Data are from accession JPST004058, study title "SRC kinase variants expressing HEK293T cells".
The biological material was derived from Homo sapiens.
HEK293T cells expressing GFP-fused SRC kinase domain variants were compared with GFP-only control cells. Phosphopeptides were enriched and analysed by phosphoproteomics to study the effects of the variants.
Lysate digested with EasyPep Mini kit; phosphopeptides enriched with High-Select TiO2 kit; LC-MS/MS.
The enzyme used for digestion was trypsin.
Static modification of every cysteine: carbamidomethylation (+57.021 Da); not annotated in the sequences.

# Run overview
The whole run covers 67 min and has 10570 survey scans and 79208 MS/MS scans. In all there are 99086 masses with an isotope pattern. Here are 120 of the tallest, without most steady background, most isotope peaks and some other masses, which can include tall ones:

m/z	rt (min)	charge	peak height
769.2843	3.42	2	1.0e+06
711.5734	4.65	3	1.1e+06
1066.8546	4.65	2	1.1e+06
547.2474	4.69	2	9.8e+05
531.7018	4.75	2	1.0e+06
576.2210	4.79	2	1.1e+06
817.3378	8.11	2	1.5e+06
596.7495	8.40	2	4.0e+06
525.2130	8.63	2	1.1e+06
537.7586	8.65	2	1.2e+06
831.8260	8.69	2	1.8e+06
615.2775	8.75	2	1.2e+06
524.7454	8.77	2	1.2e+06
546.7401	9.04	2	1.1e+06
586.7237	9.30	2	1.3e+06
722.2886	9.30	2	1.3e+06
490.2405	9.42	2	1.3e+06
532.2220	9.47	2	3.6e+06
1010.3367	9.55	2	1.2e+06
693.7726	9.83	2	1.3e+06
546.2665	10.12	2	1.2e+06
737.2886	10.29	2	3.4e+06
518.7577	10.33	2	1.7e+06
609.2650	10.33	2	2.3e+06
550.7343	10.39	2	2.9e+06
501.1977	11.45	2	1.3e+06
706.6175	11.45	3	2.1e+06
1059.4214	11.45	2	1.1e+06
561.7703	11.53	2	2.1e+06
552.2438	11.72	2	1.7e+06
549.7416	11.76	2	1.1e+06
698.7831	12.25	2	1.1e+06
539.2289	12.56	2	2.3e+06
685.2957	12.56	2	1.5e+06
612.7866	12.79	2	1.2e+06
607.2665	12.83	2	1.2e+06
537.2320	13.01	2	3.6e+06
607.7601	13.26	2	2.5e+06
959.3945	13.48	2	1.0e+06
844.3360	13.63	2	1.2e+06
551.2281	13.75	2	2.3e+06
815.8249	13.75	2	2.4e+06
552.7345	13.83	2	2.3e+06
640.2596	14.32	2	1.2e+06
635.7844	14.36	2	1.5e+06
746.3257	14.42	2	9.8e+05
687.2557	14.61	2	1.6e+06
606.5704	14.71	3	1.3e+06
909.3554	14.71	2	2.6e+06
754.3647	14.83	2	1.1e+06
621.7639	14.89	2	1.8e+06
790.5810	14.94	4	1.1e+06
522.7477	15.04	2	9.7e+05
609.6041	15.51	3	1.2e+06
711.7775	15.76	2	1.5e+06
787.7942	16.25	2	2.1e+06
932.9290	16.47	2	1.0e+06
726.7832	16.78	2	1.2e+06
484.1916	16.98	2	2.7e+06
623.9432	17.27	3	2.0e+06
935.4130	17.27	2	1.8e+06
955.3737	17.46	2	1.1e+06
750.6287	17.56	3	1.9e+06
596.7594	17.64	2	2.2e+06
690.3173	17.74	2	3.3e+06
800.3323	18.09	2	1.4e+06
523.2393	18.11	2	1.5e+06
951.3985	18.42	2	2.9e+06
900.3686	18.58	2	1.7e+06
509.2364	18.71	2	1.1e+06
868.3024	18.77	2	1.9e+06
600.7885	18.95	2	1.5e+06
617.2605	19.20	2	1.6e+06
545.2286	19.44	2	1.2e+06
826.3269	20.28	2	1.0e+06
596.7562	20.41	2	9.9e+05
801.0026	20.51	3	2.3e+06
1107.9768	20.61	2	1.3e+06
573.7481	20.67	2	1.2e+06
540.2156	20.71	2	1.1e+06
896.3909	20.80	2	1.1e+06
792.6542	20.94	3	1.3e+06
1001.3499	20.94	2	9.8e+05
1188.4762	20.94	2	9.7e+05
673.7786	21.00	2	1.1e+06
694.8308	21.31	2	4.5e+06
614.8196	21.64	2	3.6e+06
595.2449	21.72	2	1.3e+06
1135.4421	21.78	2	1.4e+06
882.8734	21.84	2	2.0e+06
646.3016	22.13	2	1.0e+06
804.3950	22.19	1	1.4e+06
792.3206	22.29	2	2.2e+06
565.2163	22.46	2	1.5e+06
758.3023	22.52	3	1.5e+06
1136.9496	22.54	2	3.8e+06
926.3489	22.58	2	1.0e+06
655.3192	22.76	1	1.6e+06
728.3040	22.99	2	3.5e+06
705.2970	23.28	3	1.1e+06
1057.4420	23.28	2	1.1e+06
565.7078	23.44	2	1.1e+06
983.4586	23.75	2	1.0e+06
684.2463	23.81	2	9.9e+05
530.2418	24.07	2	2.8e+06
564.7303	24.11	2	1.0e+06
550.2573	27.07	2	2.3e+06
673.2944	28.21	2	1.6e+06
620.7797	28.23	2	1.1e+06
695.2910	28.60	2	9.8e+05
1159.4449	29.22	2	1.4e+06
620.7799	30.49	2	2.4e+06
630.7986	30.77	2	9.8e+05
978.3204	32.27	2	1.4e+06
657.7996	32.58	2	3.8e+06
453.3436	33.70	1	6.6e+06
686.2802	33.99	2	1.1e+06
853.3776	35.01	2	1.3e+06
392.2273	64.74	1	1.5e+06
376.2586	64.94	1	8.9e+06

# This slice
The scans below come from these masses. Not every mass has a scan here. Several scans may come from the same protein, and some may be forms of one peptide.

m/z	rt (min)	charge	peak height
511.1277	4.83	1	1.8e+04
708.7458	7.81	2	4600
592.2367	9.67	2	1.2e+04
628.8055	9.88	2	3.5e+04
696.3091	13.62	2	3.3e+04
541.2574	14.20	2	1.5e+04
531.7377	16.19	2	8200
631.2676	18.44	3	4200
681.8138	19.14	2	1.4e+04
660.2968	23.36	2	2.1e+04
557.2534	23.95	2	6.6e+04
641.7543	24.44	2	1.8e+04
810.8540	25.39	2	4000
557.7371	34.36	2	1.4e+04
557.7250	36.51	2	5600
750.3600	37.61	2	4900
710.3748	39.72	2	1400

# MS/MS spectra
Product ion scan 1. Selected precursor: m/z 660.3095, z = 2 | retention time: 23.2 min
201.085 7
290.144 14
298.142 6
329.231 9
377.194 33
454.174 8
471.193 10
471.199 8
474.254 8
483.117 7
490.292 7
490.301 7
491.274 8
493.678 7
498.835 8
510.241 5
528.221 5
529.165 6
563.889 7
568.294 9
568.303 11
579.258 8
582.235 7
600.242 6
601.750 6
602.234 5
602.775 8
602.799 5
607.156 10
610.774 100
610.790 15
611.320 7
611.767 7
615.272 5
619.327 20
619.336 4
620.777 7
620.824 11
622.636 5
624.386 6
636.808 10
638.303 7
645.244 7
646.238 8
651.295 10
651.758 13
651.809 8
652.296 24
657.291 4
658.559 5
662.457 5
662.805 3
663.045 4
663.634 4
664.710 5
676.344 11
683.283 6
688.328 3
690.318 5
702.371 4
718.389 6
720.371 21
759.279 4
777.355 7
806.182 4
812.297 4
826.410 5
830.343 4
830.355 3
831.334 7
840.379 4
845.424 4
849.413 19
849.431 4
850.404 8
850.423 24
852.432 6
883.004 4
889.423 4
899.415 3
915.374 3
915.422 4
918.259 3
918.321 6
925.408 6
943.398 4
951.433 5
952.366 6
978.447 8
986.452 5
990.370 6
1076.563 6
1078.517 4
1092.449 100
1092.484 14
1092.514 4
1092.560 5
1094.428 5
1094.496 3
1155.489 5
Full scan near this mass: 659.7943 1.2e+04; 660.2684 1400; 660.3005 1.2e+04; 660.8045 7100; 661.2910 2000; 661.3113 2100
Assignments: y3 +AMR (377.194), y5 +EL (619.327), y6 +T (720.371), y7 +E (849.413), y8 +Y[Phospho] (1092.449), y9++ +K (610.774), b3 +VKY[Phospho] (471.199), b4 +E (600.242), b6 +TE (830.343), b7 +L (943.398), y6-H2O (702.371), b3-NH3 (454.174), b4-H2O (582.235), b5-H2O (683.283), b7-H2O (925.408), a7 (915.422), p-H3PO4++ (611.320), p-H2O++ (651.295)
Candidates, best first: {"VKY[Phospho]ETELAMR": "99%"}

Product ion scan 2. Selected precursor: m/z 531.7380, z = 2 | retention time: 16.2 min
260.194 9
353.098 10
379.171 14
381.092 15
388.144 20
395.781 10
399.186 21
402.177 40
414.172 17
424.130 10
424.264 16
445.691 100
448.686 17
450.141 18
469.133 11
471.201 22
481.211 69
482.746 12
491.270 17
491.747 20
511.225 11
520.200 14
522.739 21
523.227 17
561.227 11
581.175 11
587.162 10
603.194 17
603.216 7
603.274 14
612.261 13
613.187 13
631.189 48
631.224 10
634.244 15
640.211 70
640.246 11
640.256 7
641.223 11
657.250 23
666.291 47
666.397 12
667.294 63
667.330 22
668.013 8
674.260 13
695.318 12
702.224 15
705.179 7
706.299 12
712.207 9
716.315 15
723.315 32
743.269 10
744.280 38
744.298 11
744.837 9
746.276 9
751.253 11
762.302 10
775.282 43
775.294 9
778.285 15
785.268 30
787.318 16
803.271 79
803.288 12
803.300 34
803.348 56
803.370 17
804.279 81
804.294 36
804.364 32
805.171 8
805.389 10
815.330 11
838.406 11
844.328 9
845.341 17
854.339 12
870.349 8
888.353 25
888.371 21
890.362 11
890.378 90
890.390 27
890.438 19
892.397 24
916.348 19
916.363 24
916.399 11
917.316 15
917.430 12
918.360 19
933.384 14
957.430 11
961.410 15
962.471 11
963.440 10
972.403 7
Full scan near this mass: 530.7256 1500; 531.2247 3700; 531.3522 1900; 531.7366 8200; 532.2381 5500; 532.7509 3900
Assignments: y2 +IK (260.194), y4 +Y[Phospho]Y (666.291), y5 +H (803.348), y5++ (402.177), y6 +S (890.378), y6++ (445.691), y7 +A (961.410), y7++ (481.211), b5 (640.211), b6 +Y (803.271), b7 +I (916.363), b4-H2O (379.171), b6-H2O (785.268), a6 (775.282), p-H3PO4++ (482.746), p-H2O++ (522.739), p-NH3++ (523.227), int(SHY[Phospho]Y) (631.189)
Candidates, best first: {"TASHY[Phospho]YIK": "98%"}

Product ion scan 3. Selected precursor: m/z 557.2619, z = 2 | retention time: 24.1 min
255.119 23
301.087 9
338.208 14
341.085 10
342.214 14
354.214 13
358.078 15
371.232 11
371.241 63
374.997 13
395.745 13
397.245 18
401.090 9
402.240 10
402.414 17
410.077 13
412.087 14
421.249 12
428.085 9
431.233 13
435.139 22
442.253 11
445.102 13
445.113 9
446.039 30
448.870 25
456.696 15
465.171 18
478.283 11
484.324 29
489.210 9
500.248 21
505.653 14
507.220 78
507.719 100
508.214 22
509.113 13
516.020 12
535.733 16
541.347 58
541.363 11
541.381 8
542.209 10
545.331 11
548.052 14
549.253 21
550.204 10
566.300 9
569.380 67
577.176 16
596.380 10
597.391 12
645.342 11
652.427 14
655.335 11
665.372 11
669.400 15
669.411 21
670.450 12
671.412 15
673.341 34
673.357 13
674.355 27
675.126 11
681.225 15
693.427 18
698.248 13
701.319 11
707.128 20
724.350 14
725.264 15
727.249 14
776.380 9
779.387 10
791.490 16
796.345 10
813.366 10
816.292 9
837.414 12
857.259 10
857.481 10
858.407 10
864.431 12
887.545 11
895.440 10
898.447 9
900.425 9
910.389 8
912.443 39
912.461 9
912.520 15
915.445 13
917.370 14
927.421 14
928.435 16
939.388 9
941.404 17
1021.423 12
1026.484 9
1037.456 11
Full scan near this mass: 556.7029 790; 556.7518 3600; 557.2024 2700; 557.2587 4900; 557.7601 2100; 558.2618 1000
Assignments: y3 +PVR (371.241), y4 +L (484.324), y5 +G (541.347), y6 +Q (669.400), y7 +Y[Phospho] (912.443), y8 +N (1026.484), b3 +SNY[Phospho] (445.113), b8 (939.388), y3-NH3 (354.214), b3-NH3 (428.085), b6-H2O (725.264)
Candidates, best first: {"SNY[Phospho]QGLPVR": "95%"}

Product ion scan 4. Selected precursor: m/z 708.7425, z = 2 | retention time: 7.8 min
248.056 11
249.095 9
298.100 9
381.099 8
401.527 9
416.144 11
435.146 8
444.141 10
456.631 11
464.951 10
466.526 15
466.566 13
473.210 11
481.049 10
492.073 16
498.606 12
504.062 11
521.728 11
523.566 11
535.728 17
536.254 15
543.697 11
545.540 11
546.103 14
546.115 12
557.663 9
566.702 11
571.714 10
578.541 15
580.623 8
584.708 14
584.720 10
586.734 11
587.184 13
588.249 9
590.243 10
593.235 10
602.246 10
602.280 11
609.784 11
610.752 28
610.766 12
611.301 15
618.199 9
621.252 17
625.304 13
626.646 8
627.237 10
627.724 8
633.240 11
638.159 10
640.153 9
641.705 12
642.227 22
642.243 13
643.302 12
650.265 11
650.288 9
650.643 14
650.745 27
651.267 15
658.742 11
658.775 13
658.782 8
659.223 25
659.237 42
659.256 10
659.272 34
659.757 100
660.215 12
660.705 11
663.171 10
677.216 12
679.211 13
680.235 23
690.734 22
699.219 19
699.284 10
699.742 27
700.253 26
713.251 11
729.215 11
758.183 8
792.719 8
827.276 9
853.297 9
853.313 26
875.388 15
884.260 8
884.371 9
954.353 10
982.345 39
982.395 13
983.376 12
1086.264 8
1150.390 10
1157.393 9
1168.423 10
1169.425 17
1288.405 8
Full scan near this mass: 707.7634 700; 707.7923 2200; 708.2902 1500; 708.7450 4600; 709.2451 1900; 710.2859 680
Assignments: y5 (602.280), y8 +SEG (875.388), y10 +S[Phospho]D (1157.393), y12++ +SD (680.235), b7 (758.183), y11-H2O++ (627.724), b5-H3PO4 (444.141), b7-H3PO4 (660.215), p-H3PO4++ (659.757), p-H2O++ (699.742)
Candidates, best first: {"GSDS[Phospho]DSEGDNPEK": "65%", "GSDSDS[Phospho]EGDNPEK": "10%", "GS[Phospho]DSDSEGDNPEK": "10%"}
The fragments leave the site open.

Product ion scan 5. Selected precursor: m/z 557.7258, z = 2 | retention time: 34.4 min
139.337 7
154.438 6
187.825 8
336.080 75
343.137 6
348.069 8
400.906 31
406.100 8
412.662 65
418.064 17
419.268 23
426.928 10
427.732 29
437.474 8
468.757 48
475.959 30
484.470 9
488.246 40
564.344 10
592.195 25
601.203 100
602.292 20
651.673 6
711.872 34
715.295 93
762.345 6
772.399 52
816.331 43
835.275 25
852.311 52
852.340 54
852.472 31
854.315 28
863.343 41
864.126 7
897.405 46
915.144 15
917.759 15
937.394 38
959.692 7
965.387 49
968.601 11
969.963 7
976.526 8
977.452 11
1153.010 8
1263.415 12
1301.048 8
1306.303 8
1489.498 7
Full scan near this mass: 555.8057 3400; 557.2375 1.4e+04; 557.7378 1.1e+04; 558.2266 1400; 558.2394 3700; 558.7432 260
Assignments: y6 (863.343), b4 (592.195), b6 +PY (852.311), b7 +L (965.387), b6-NH3 (835.275), a7 (937.394)
Candidates, best first: {"NHPY[Phospho]PYLM": "90%"}

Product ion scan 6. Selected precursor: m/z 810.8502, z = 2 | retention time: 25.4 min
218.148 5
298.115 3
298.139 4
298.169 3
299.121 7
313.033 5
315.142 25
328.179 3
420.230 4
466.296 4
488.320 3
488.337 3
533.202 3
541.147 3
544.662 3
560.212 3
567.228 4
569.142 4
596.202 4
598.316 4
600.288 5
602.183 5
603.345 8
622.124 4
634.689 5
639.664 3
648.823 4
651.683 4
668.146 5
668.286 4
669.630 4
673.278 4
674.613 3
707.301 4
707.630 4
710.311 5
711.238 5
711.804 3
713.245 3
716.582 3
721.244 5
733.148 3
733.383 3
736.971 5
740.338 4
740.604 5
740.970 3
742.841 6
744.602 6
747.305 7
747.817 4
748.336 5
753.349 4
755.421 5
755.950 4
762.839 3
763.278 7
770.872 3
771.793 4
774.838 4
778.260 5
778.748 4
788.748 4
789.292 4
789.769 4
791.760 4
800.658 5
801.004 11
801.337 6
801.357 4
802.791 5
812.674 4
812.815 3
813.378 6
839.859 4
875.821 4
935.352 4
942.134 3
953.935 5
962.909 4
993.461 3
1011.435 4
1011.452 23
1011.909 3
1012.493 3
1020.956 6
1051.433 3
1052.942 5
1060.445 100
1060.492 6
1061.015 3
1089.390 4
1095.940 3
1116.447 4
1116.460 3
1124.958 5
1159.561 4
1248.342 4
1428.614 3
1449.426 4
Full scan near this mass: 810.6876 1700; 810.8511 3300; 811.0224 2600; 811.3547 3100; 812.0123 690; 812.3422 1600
Assignments: y6 (603.345), b4 (533.202), b8 (1089.390)
Candidates, best first: {"KCDEY[Phospho]IEALNTGK": "90%"}

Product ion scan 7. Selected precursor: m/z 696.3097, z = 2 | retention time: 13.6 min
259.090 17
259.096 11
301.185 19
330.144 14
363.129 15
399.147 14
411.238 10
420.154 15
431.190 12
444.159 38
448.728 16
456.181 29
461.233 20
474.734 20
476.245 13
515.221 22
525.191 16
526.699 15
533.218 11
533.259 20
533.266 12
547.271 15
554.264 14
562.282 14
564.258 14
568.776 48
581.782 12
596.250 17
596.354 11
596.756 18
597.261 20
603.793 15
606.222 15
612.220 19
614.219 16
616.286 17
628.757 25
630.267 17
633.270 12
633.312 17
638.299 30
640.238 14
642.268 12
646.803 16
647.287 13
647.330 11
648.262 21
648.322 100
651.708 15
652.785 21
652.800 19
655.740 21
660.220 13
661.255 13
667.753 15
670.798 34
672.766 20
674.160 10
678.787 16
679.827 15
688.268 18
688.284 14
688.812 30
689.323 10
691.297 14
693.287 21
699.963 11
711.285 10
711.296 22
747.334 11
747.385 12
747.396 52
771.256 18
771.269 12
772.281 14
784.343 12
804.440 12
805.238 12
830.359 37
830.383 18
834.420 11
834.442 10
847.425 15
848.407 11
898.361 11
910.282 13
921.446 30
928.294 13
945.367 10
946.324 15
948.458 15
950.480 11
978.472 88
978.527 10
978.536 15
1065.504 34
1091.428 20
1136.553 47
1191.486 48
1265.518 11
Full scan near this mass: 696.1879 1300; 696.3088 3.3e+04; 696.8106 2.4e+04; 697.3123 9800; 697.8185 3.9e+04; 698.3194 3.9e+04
Assignments: y3 +PGK (301.185), y8 (847.425), y9 +T (948.458), y9++ (474.734), y10 +Y[Phospho] (1191.486), y10++ (596.250), y11++ +L (652.785), b3 +SLY[Phospho] (444.159), b5 +TD (660.220), b9 (1091.428), y8-NH3 (830.383), b6-H2O (771.256), p-H3PO4++ (647.330), y10++ M+1 (596.756), y10++ M+2 (597.261)
Candidates, best first: {"SLY[Phospho]TDESSKPGK": "90%"}

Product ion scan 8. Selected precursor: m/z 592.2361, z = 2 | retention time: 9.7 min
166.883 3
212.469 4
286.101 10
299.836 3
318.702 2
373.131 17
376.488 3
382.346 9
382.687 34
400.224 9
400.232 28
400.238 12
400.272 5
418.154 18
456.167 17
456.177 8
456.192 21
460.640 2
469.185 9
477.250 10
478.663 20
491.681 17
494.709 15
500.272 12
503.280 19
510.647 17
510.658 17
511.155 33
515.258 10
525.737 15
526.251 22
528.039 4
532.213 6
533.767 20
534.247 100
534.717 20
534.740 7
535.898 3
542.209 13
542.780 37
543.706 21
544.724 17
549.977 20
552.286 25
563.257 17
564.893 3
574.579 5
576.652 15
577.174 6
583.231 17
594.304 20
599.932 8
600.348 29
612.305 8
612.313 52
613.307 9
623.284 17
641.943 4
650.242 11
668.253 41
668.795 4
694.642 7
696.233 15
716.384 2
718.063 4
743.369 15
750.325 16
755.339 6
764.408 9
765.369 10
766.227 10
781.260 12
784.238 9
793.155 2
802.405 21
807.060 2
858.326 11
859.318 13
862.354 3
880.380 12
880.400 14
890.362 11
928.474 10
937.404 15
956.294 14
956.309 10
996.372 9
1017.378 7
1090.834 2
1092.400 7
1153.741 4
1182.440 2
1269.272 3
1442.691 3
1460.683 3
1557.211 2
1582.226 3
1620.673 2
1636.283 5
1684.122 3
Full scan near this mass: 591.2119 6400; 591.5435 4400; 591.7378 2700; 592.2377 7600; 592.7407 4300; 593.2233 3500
Assignments: y3 +PQR (400.232), y4 +D (515.258), y5 +P (612.313), b7 (784.238), y5-H2O (594.304), y7-H2O (862.354), b3-H2O (286.101), b4-H3PO4 (373.131), b7-H2O (766.227), p-H2O++ (583.231)
Candidates, best first: {"TSDS[Phospho]TPDPQR": "45%", "TS[Phospho]DSTPDPQR": "20%", "TSDST[Phospho]PDPQR": "15%", "T[Phospho]SDSTPDPQR": "10%"}
The fragments leave the site open.

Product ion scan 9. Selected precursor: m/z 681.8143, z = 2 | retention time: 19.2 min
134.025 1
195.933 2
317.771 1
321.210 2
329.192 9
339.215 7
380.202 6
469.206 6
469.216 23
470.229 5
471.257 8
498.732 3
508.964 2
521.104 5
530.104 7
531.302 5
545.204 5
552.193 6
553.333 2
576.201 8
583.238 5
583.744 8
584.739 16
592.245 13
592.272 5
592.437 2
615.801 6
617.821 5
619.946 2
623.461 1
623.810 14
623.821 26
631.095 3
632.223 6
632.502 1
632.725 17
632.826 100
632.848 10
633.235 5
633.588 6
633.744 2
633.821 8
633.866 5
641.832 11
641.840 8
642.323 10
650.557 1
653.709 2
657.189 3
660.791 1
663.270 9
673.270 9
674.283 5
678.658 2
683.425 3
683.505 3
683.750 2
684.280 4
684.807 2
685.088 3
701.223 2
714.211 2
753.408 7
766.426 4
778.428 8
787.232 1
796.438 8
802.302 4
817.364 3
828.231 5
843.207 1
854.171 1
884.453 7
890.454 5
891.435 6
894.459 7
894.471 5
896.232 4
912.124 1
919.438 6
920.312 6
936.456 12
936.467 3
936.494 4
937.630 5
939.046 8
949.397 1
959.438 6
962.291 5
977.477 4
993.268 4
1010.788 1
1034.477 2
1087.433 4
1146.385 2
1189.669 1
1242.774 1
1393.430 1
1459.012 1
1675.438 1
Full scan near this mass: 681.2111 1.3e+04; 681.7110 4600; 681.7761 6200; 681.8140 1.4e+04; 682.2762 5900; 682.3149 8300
Assignments: y4 (592.272), b4 (471.257), b6 +NG (642.323), b8 +EL (884.453), p-H3PO4++ (632.826)
Candidates, best first: {"LQTQNGELS[Phospho]HR": "45%", "something unlisted": "55%"}

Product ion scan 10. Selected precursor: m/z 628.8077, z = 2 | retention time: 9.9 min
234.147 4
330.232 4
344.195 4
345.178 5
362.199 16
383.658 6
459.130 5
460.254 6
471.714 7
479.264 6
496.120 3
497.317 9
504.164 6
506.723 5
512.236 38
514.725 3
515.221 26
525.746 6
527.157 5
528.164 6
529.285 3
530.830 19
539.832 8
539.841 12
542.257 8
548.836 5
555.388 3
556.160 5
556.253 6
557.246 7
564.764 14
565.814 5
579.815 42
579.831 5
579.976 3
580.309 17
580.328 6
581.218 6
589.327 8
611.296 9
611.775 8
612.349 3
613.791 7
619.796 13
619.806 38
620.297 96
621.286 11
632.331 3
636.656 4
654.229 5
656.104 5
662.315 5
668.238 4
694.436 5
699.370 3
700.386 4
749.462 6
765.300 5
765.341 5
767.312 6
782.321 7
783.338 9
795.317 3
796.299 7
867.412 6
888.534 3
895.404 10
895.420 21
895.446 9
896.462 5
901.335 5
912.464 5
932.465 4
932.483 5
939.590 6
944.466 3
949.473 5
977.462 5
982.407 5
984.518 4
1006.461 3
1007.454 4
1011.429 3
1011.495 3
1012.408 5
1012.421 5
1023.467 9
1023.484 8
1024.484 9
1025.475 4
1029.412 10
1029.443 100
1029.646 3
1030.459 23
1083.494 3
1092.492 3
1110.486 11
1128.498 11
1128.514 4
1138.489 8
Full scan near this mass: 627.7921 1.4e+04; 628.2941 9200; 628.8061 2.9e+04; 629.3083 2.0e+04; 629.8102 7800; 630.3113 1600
Assignments: y2 +SK (234.147), y3 +Q (362.199), y5 +HI (612.349), y6 +S (699.370), y7++ +Y[Phospho] (471.714), y8 +S (1029.443), y8++ (515.221), y9 +V (1128.514), y9++ (564.764), b6 (782.321), b7 +I (895.404), b8 +Q (1023.467), b8++ (512.236), b9 +S (1110.486), y3-H2O (344.195), y3-NH3 (345.178), y8-H2O (1011.429), y8-NH3 (1012.408), y9-NH3++ (556.253), b6-NH3 (765.300), b9-H2O (1092.492), a7 (867.412), p-H3PO4++ (579.815), p-H2O++ (619.796), p-NH3++ (620.297)
Candidates, best first: {"KVSY[Phospho]SHIQSK": "99%"}

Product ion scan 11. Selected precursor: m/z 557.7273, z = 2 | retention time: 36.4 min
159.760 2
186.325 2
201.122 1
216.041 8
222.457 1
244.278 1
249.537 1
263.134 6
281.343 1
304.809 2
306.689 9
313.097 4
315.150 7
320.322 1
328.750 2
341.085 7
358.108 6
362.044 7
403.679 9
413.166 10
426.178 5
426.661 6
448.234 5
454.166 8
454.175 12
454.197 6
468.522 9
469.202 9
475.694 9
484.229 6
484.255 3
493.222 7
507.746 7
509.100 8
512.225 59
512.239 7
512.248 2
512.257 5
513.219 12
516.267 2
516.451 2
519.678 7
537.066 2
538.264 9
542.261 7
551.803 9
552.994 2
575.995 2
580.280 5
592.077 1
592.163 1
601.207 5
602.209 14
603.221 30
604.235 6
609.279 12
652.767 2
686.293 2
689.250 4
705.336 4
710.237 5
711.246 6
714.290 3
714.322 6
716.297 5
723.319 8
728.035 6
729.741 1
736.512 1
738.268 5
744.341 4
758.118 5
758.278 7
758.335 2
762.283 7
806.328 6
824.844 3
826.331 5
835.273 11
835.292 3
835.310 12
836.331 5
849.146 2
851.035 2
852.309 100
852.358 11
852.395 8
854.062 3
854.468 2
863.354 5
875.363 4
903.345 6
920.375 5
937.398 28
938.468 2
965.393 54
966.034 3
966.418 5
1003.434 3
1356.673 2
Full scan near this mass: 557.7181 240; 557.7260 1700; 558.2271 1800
The same precursor as scan 5, but 2 min later. A modification may sit on another residue here, which would move the fragments between the two sites. The peaks in common include that scan's b6, b7 and y6.
Assignments: y4 (603.221), y6 +PY (863.354), b4 (512.225), b5 +P (609.279), b6 +Y[Phospho] (852.309), b6++ (426.661), b7 +L (965.393), b6-NH3 (835.273), a4 (484.229), a7 (937.398), int(PY[Phospho]L) (454.175), int(PYPY[Phospho]) (601.207), int(PYPY[Phospho]L) (714.290), Imm-Y(ph) (216.041)
Candidates, best first: {"NHPYPY[Phospho]LM": "98%"}

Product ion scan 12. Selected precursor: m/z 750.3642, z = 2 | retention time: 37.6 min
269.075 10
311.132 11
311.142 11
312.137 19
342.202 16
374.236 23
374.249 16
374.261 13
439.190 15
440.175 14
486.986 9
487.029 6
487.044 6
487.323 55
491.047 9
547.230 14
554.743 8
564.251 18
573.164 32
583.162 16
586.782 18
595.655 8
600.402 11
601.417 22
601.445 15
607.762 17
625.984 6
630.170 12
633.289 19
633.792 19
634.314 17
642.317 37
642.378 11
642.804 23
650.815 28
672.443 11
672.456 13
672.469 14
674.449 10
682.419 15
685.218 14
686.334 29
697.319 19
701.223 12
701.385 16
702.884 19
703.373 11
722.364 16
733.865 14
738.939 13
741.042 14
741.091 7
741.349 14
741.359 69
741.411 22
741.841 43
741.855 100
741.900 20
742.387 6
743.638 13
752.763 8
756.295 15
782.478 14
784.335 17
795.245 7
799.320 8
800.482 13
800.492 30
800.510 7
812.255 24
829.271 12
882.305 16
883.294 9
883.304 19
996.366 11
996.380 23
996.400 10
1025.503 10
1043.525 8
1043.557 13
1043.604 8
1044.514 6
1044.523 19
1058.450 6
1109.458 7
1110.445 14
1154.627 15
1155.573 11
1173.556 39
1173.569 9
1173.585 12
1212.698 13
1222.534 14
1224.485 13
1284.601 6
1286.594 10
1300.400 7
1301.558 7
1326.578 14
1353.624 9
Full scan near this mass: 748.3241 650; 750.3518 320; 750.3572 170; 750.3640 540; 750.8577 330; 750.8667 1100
Assignments: y3 +NIK (374.236), y4 +L (487.323), y5 +L (600.402), y7 +EA (800.492), y8 +Y[Phospho] (1043.525), y9++ +E (586.782), y10++ +Q (650.815), y11++ +A (686.334), b6 (829.271), b11 (1353.624), y7-H2O (782.478), y8-H2O (1025.503), b3-NH3 (311.132), b4-H2O (439.190), b4-NH3 (440.175), b6-NH3 (812.255), b7-H2O (882.305), b7-NH3 (883.294), b8-NH3 (996.366), b9-NH3 (1109.458), b10-H2O (1222.534), p-H3PO4++ (701.385), p-H2O++ (741.359), p-NH3++ (741.841), int(EY[Phospho]EA) (573.164), p-H2O++ M+1 (741.855)
Candidates, best first: {"QAQEY[Phospho]EALLNIK": "99%"}

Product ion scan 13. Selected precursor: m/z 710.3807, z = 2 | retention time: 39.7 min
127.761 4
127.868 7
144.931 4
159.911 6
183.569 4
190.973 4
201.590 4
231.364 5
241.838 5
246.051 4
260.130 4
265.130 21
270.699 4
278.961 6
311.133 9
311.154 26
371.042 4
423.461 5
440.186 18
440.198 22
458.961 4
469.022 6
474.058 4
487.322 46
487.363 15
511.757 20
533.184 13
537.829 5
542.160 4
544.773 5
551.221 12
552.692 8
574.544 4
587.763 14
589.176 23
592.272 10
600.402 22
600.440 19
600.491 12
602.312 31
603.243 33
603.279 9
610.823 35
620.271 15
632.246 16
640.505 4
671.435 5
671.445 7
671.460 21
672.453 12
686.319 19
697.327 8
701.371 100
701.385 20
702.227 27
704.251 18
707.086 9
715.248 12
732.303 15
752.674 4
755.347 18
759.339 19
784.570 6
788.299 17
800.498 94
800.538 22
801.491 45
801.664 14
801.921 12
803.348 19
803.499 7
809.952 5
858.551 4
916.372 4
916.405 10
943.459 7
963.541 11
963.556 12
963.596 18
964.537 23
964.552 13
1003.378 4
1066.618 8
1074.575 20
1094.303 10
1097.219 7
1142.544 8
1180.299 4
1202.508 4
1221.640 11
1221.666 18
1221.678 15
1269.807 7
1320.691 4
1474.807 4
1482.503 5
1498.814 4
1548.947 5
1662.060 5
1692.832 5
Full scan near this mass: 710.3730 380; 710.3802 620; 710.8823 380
Compared with scan 12, the neutral mass is about 79.97 Da lighter. Recurring here: scan 12's y4, y5 and y7. Shifted by that mass, divided by the ion's charge: scan 12's y8 to 963.556, y10++ to 610.823.
Assignments: y4 (487.322), y5 +L (600.402), y6 +A (671.445), y7 +E (800.498), y8 +Y (963.556), y10++ +QE (610.823), b5 (620.271), y9-H2O (1074.575), y10-NH3++ (602.312), b3-NH3 (311.133), b4-NH3 (440.186), b5-NH3 (603.243), b8-NH3 (916.405), b10-H2O (1142.544), a5 (592.272), p-H2O++ (701.371), y8 M+1 (964.552)
Candidates, best first: {"QAQEYEALLNIK": "99%"}

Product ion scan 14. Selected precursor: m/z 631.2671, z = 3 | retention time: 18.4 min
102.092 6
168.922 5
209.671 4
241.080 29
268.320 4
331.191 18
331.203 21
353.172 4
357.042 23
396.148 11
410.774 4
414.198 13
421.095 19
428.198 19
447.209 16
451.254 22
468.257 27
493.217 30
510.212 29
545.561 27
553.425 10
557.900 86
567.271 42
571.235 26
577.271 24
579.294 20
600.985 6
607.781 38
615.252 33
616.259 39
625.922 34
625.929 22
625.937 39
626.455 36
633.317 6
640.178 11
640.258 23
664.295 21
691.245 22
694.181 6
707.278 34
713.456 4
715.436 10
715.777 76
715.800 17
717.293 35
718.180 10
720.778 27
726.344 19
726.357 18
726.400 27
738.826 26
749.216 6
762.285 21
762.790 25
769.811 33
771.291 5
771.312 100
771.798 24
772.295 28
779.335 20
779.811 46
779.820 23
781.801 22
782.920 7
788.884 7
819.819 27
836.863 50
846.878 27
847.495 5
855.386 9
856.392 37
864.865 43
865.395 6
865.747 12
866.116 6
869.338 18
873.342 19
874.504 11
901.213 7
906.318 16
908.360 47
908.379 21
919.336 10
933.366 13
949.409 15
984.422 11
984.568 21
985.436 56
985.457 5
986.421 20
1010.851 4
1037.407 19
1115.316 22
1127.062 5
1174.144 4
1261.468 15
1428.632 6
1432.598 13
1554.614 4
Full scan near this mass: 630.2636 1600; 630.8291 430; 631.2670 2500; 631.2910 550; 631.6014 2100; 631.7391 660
Assignments: y3 +PSK (331.203), y4 +H (468.257), y6 +EE (726.344), y7 +E (855.386), y7++ (428.198), y8 +E (984.422), y12++ (715.777), y13++ +Q (779.811), y15++ +GL (864.865), b5 (577.271), b6 +S (664.295), b8 +DE (908.360), b9 +E (1037.407), b15++ (873.342), y5-H2O (579.294), y12-NH3++ (707.278), y13-NH3++ (771.291), b7-NH3 (762.285), b13-H2O++ (772.295), int(GLQD) (414.198)
Candidates, best first: {"YGLQDSDEEEEEHPSK": "99%"}

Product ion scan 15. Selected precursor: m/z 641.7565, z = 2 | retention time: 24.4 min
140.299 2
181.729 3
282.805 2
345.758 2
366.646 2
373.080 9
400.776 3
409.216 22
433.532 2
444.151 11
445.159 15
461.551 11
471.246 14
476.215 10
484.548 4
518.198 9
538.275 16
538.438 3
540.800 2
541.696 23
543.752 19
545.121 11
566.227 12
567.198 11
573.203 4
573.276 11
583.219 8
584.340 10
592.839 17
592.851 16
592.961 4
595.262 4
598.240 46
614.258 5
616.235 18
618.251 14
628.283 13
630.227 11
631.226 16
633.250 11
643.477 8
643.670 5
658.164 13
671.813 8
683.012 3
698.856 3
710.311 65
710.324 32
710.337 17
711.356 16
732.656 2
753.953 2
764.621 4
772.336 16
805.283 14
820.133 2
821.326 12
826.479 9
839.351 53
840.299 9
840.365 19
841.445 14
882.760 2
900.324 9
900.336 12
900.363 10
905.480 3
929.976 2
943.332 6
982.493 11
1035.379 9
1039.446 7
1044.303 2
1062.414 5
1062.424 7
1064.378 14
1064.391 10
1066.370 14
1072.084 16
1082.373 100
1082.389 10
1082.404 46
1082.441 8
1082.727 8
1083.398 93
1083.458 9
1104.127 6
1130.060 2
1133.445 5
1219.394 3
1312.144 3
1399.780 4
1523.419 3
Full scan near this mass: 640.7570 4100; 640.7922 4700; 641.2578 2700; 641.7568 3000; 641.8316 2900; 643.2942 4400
Assignments: y3 +SFR (409.216), y6 +GDE (710.311), y7 +E (839.351), y8 +Y[Phospho] (1082.389), y8++ (541.696), y9++ +I (598.240), b3 +SIY[Phospho] (444.151), b4 +E (573.203), b5 +G (630.227), y7-H2O (821.326), y8-H2O (1064.378), p-NH3++ (633.250)
Candidates, best first: {"SIY[Phospho]EGDESFR": "99%"}

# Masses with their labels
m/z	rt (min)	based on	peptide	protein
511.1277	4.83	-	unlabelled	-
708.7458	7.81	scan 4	GSDS[Phospho]DSEGDNPEK (site uncertain)	VPS4A
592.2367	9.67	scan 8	TSDS[Phospho]TPDPQR (site uncertain)	NUP98
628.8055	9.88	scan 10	KVSY[Phospho]SHIQSK	MAP4
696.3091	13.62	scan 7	SLY[Phospho]TDESSKPGK	NUSAP1
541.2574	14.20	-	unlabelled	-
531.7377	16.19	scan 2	TASHY[Phospho]YIK	ASCC3
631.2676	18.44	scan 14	YGLQDSDEEEEEHPSK	NUP98
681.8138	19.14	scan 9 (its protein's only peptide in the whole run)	LQTQNGELS[Phospho]HR (only a guess)	MYH13, if the peptide is right (rests on one peptide)
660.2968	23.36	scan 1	VKY[Phospho]ETELAMR	KRT18 (or a close relative)
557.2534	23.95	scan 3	SNY[Phospho]QGLPVR	SRPK2
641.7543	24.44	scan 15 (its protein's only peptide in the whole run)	SIY[Phospho]EGDESFR	RWDD4 (rests on one peptide)
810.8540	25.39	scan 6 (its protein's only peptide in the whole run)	KCDEY[Phospho]IEALNTGK	POLR3A (rests on one peptide)
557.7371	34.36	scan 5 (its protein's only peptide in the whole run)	NHPY[Phospho]PYLM	TCEAL9 (rests on one peptide)
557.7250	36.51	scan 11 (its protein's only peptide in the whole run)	NHPYPY[Phospho]LM	TCEAL9 (rests on one peptide)
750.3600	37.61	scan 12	QAQEY[Phospho]EALLNIK	KRT18 (or a close relative)
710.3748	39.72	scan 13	QAQEYEALLNIK	KRT18 (or a close relative)

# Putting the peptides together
- Scans 1, 12 and 13: 2 peptides of Keratin, type I cytoskeletal 18 (KRT18, P05783). These scans cover residues 166-175 and 359-370 of its 430 residues.
- Scans 8 and 14: 2 peptides of Nuclear pore complex protein Nup98-Nup96 (NUP98, P52948). These scans cover residues 883-898 and 1768-1777 of its 1817 residues.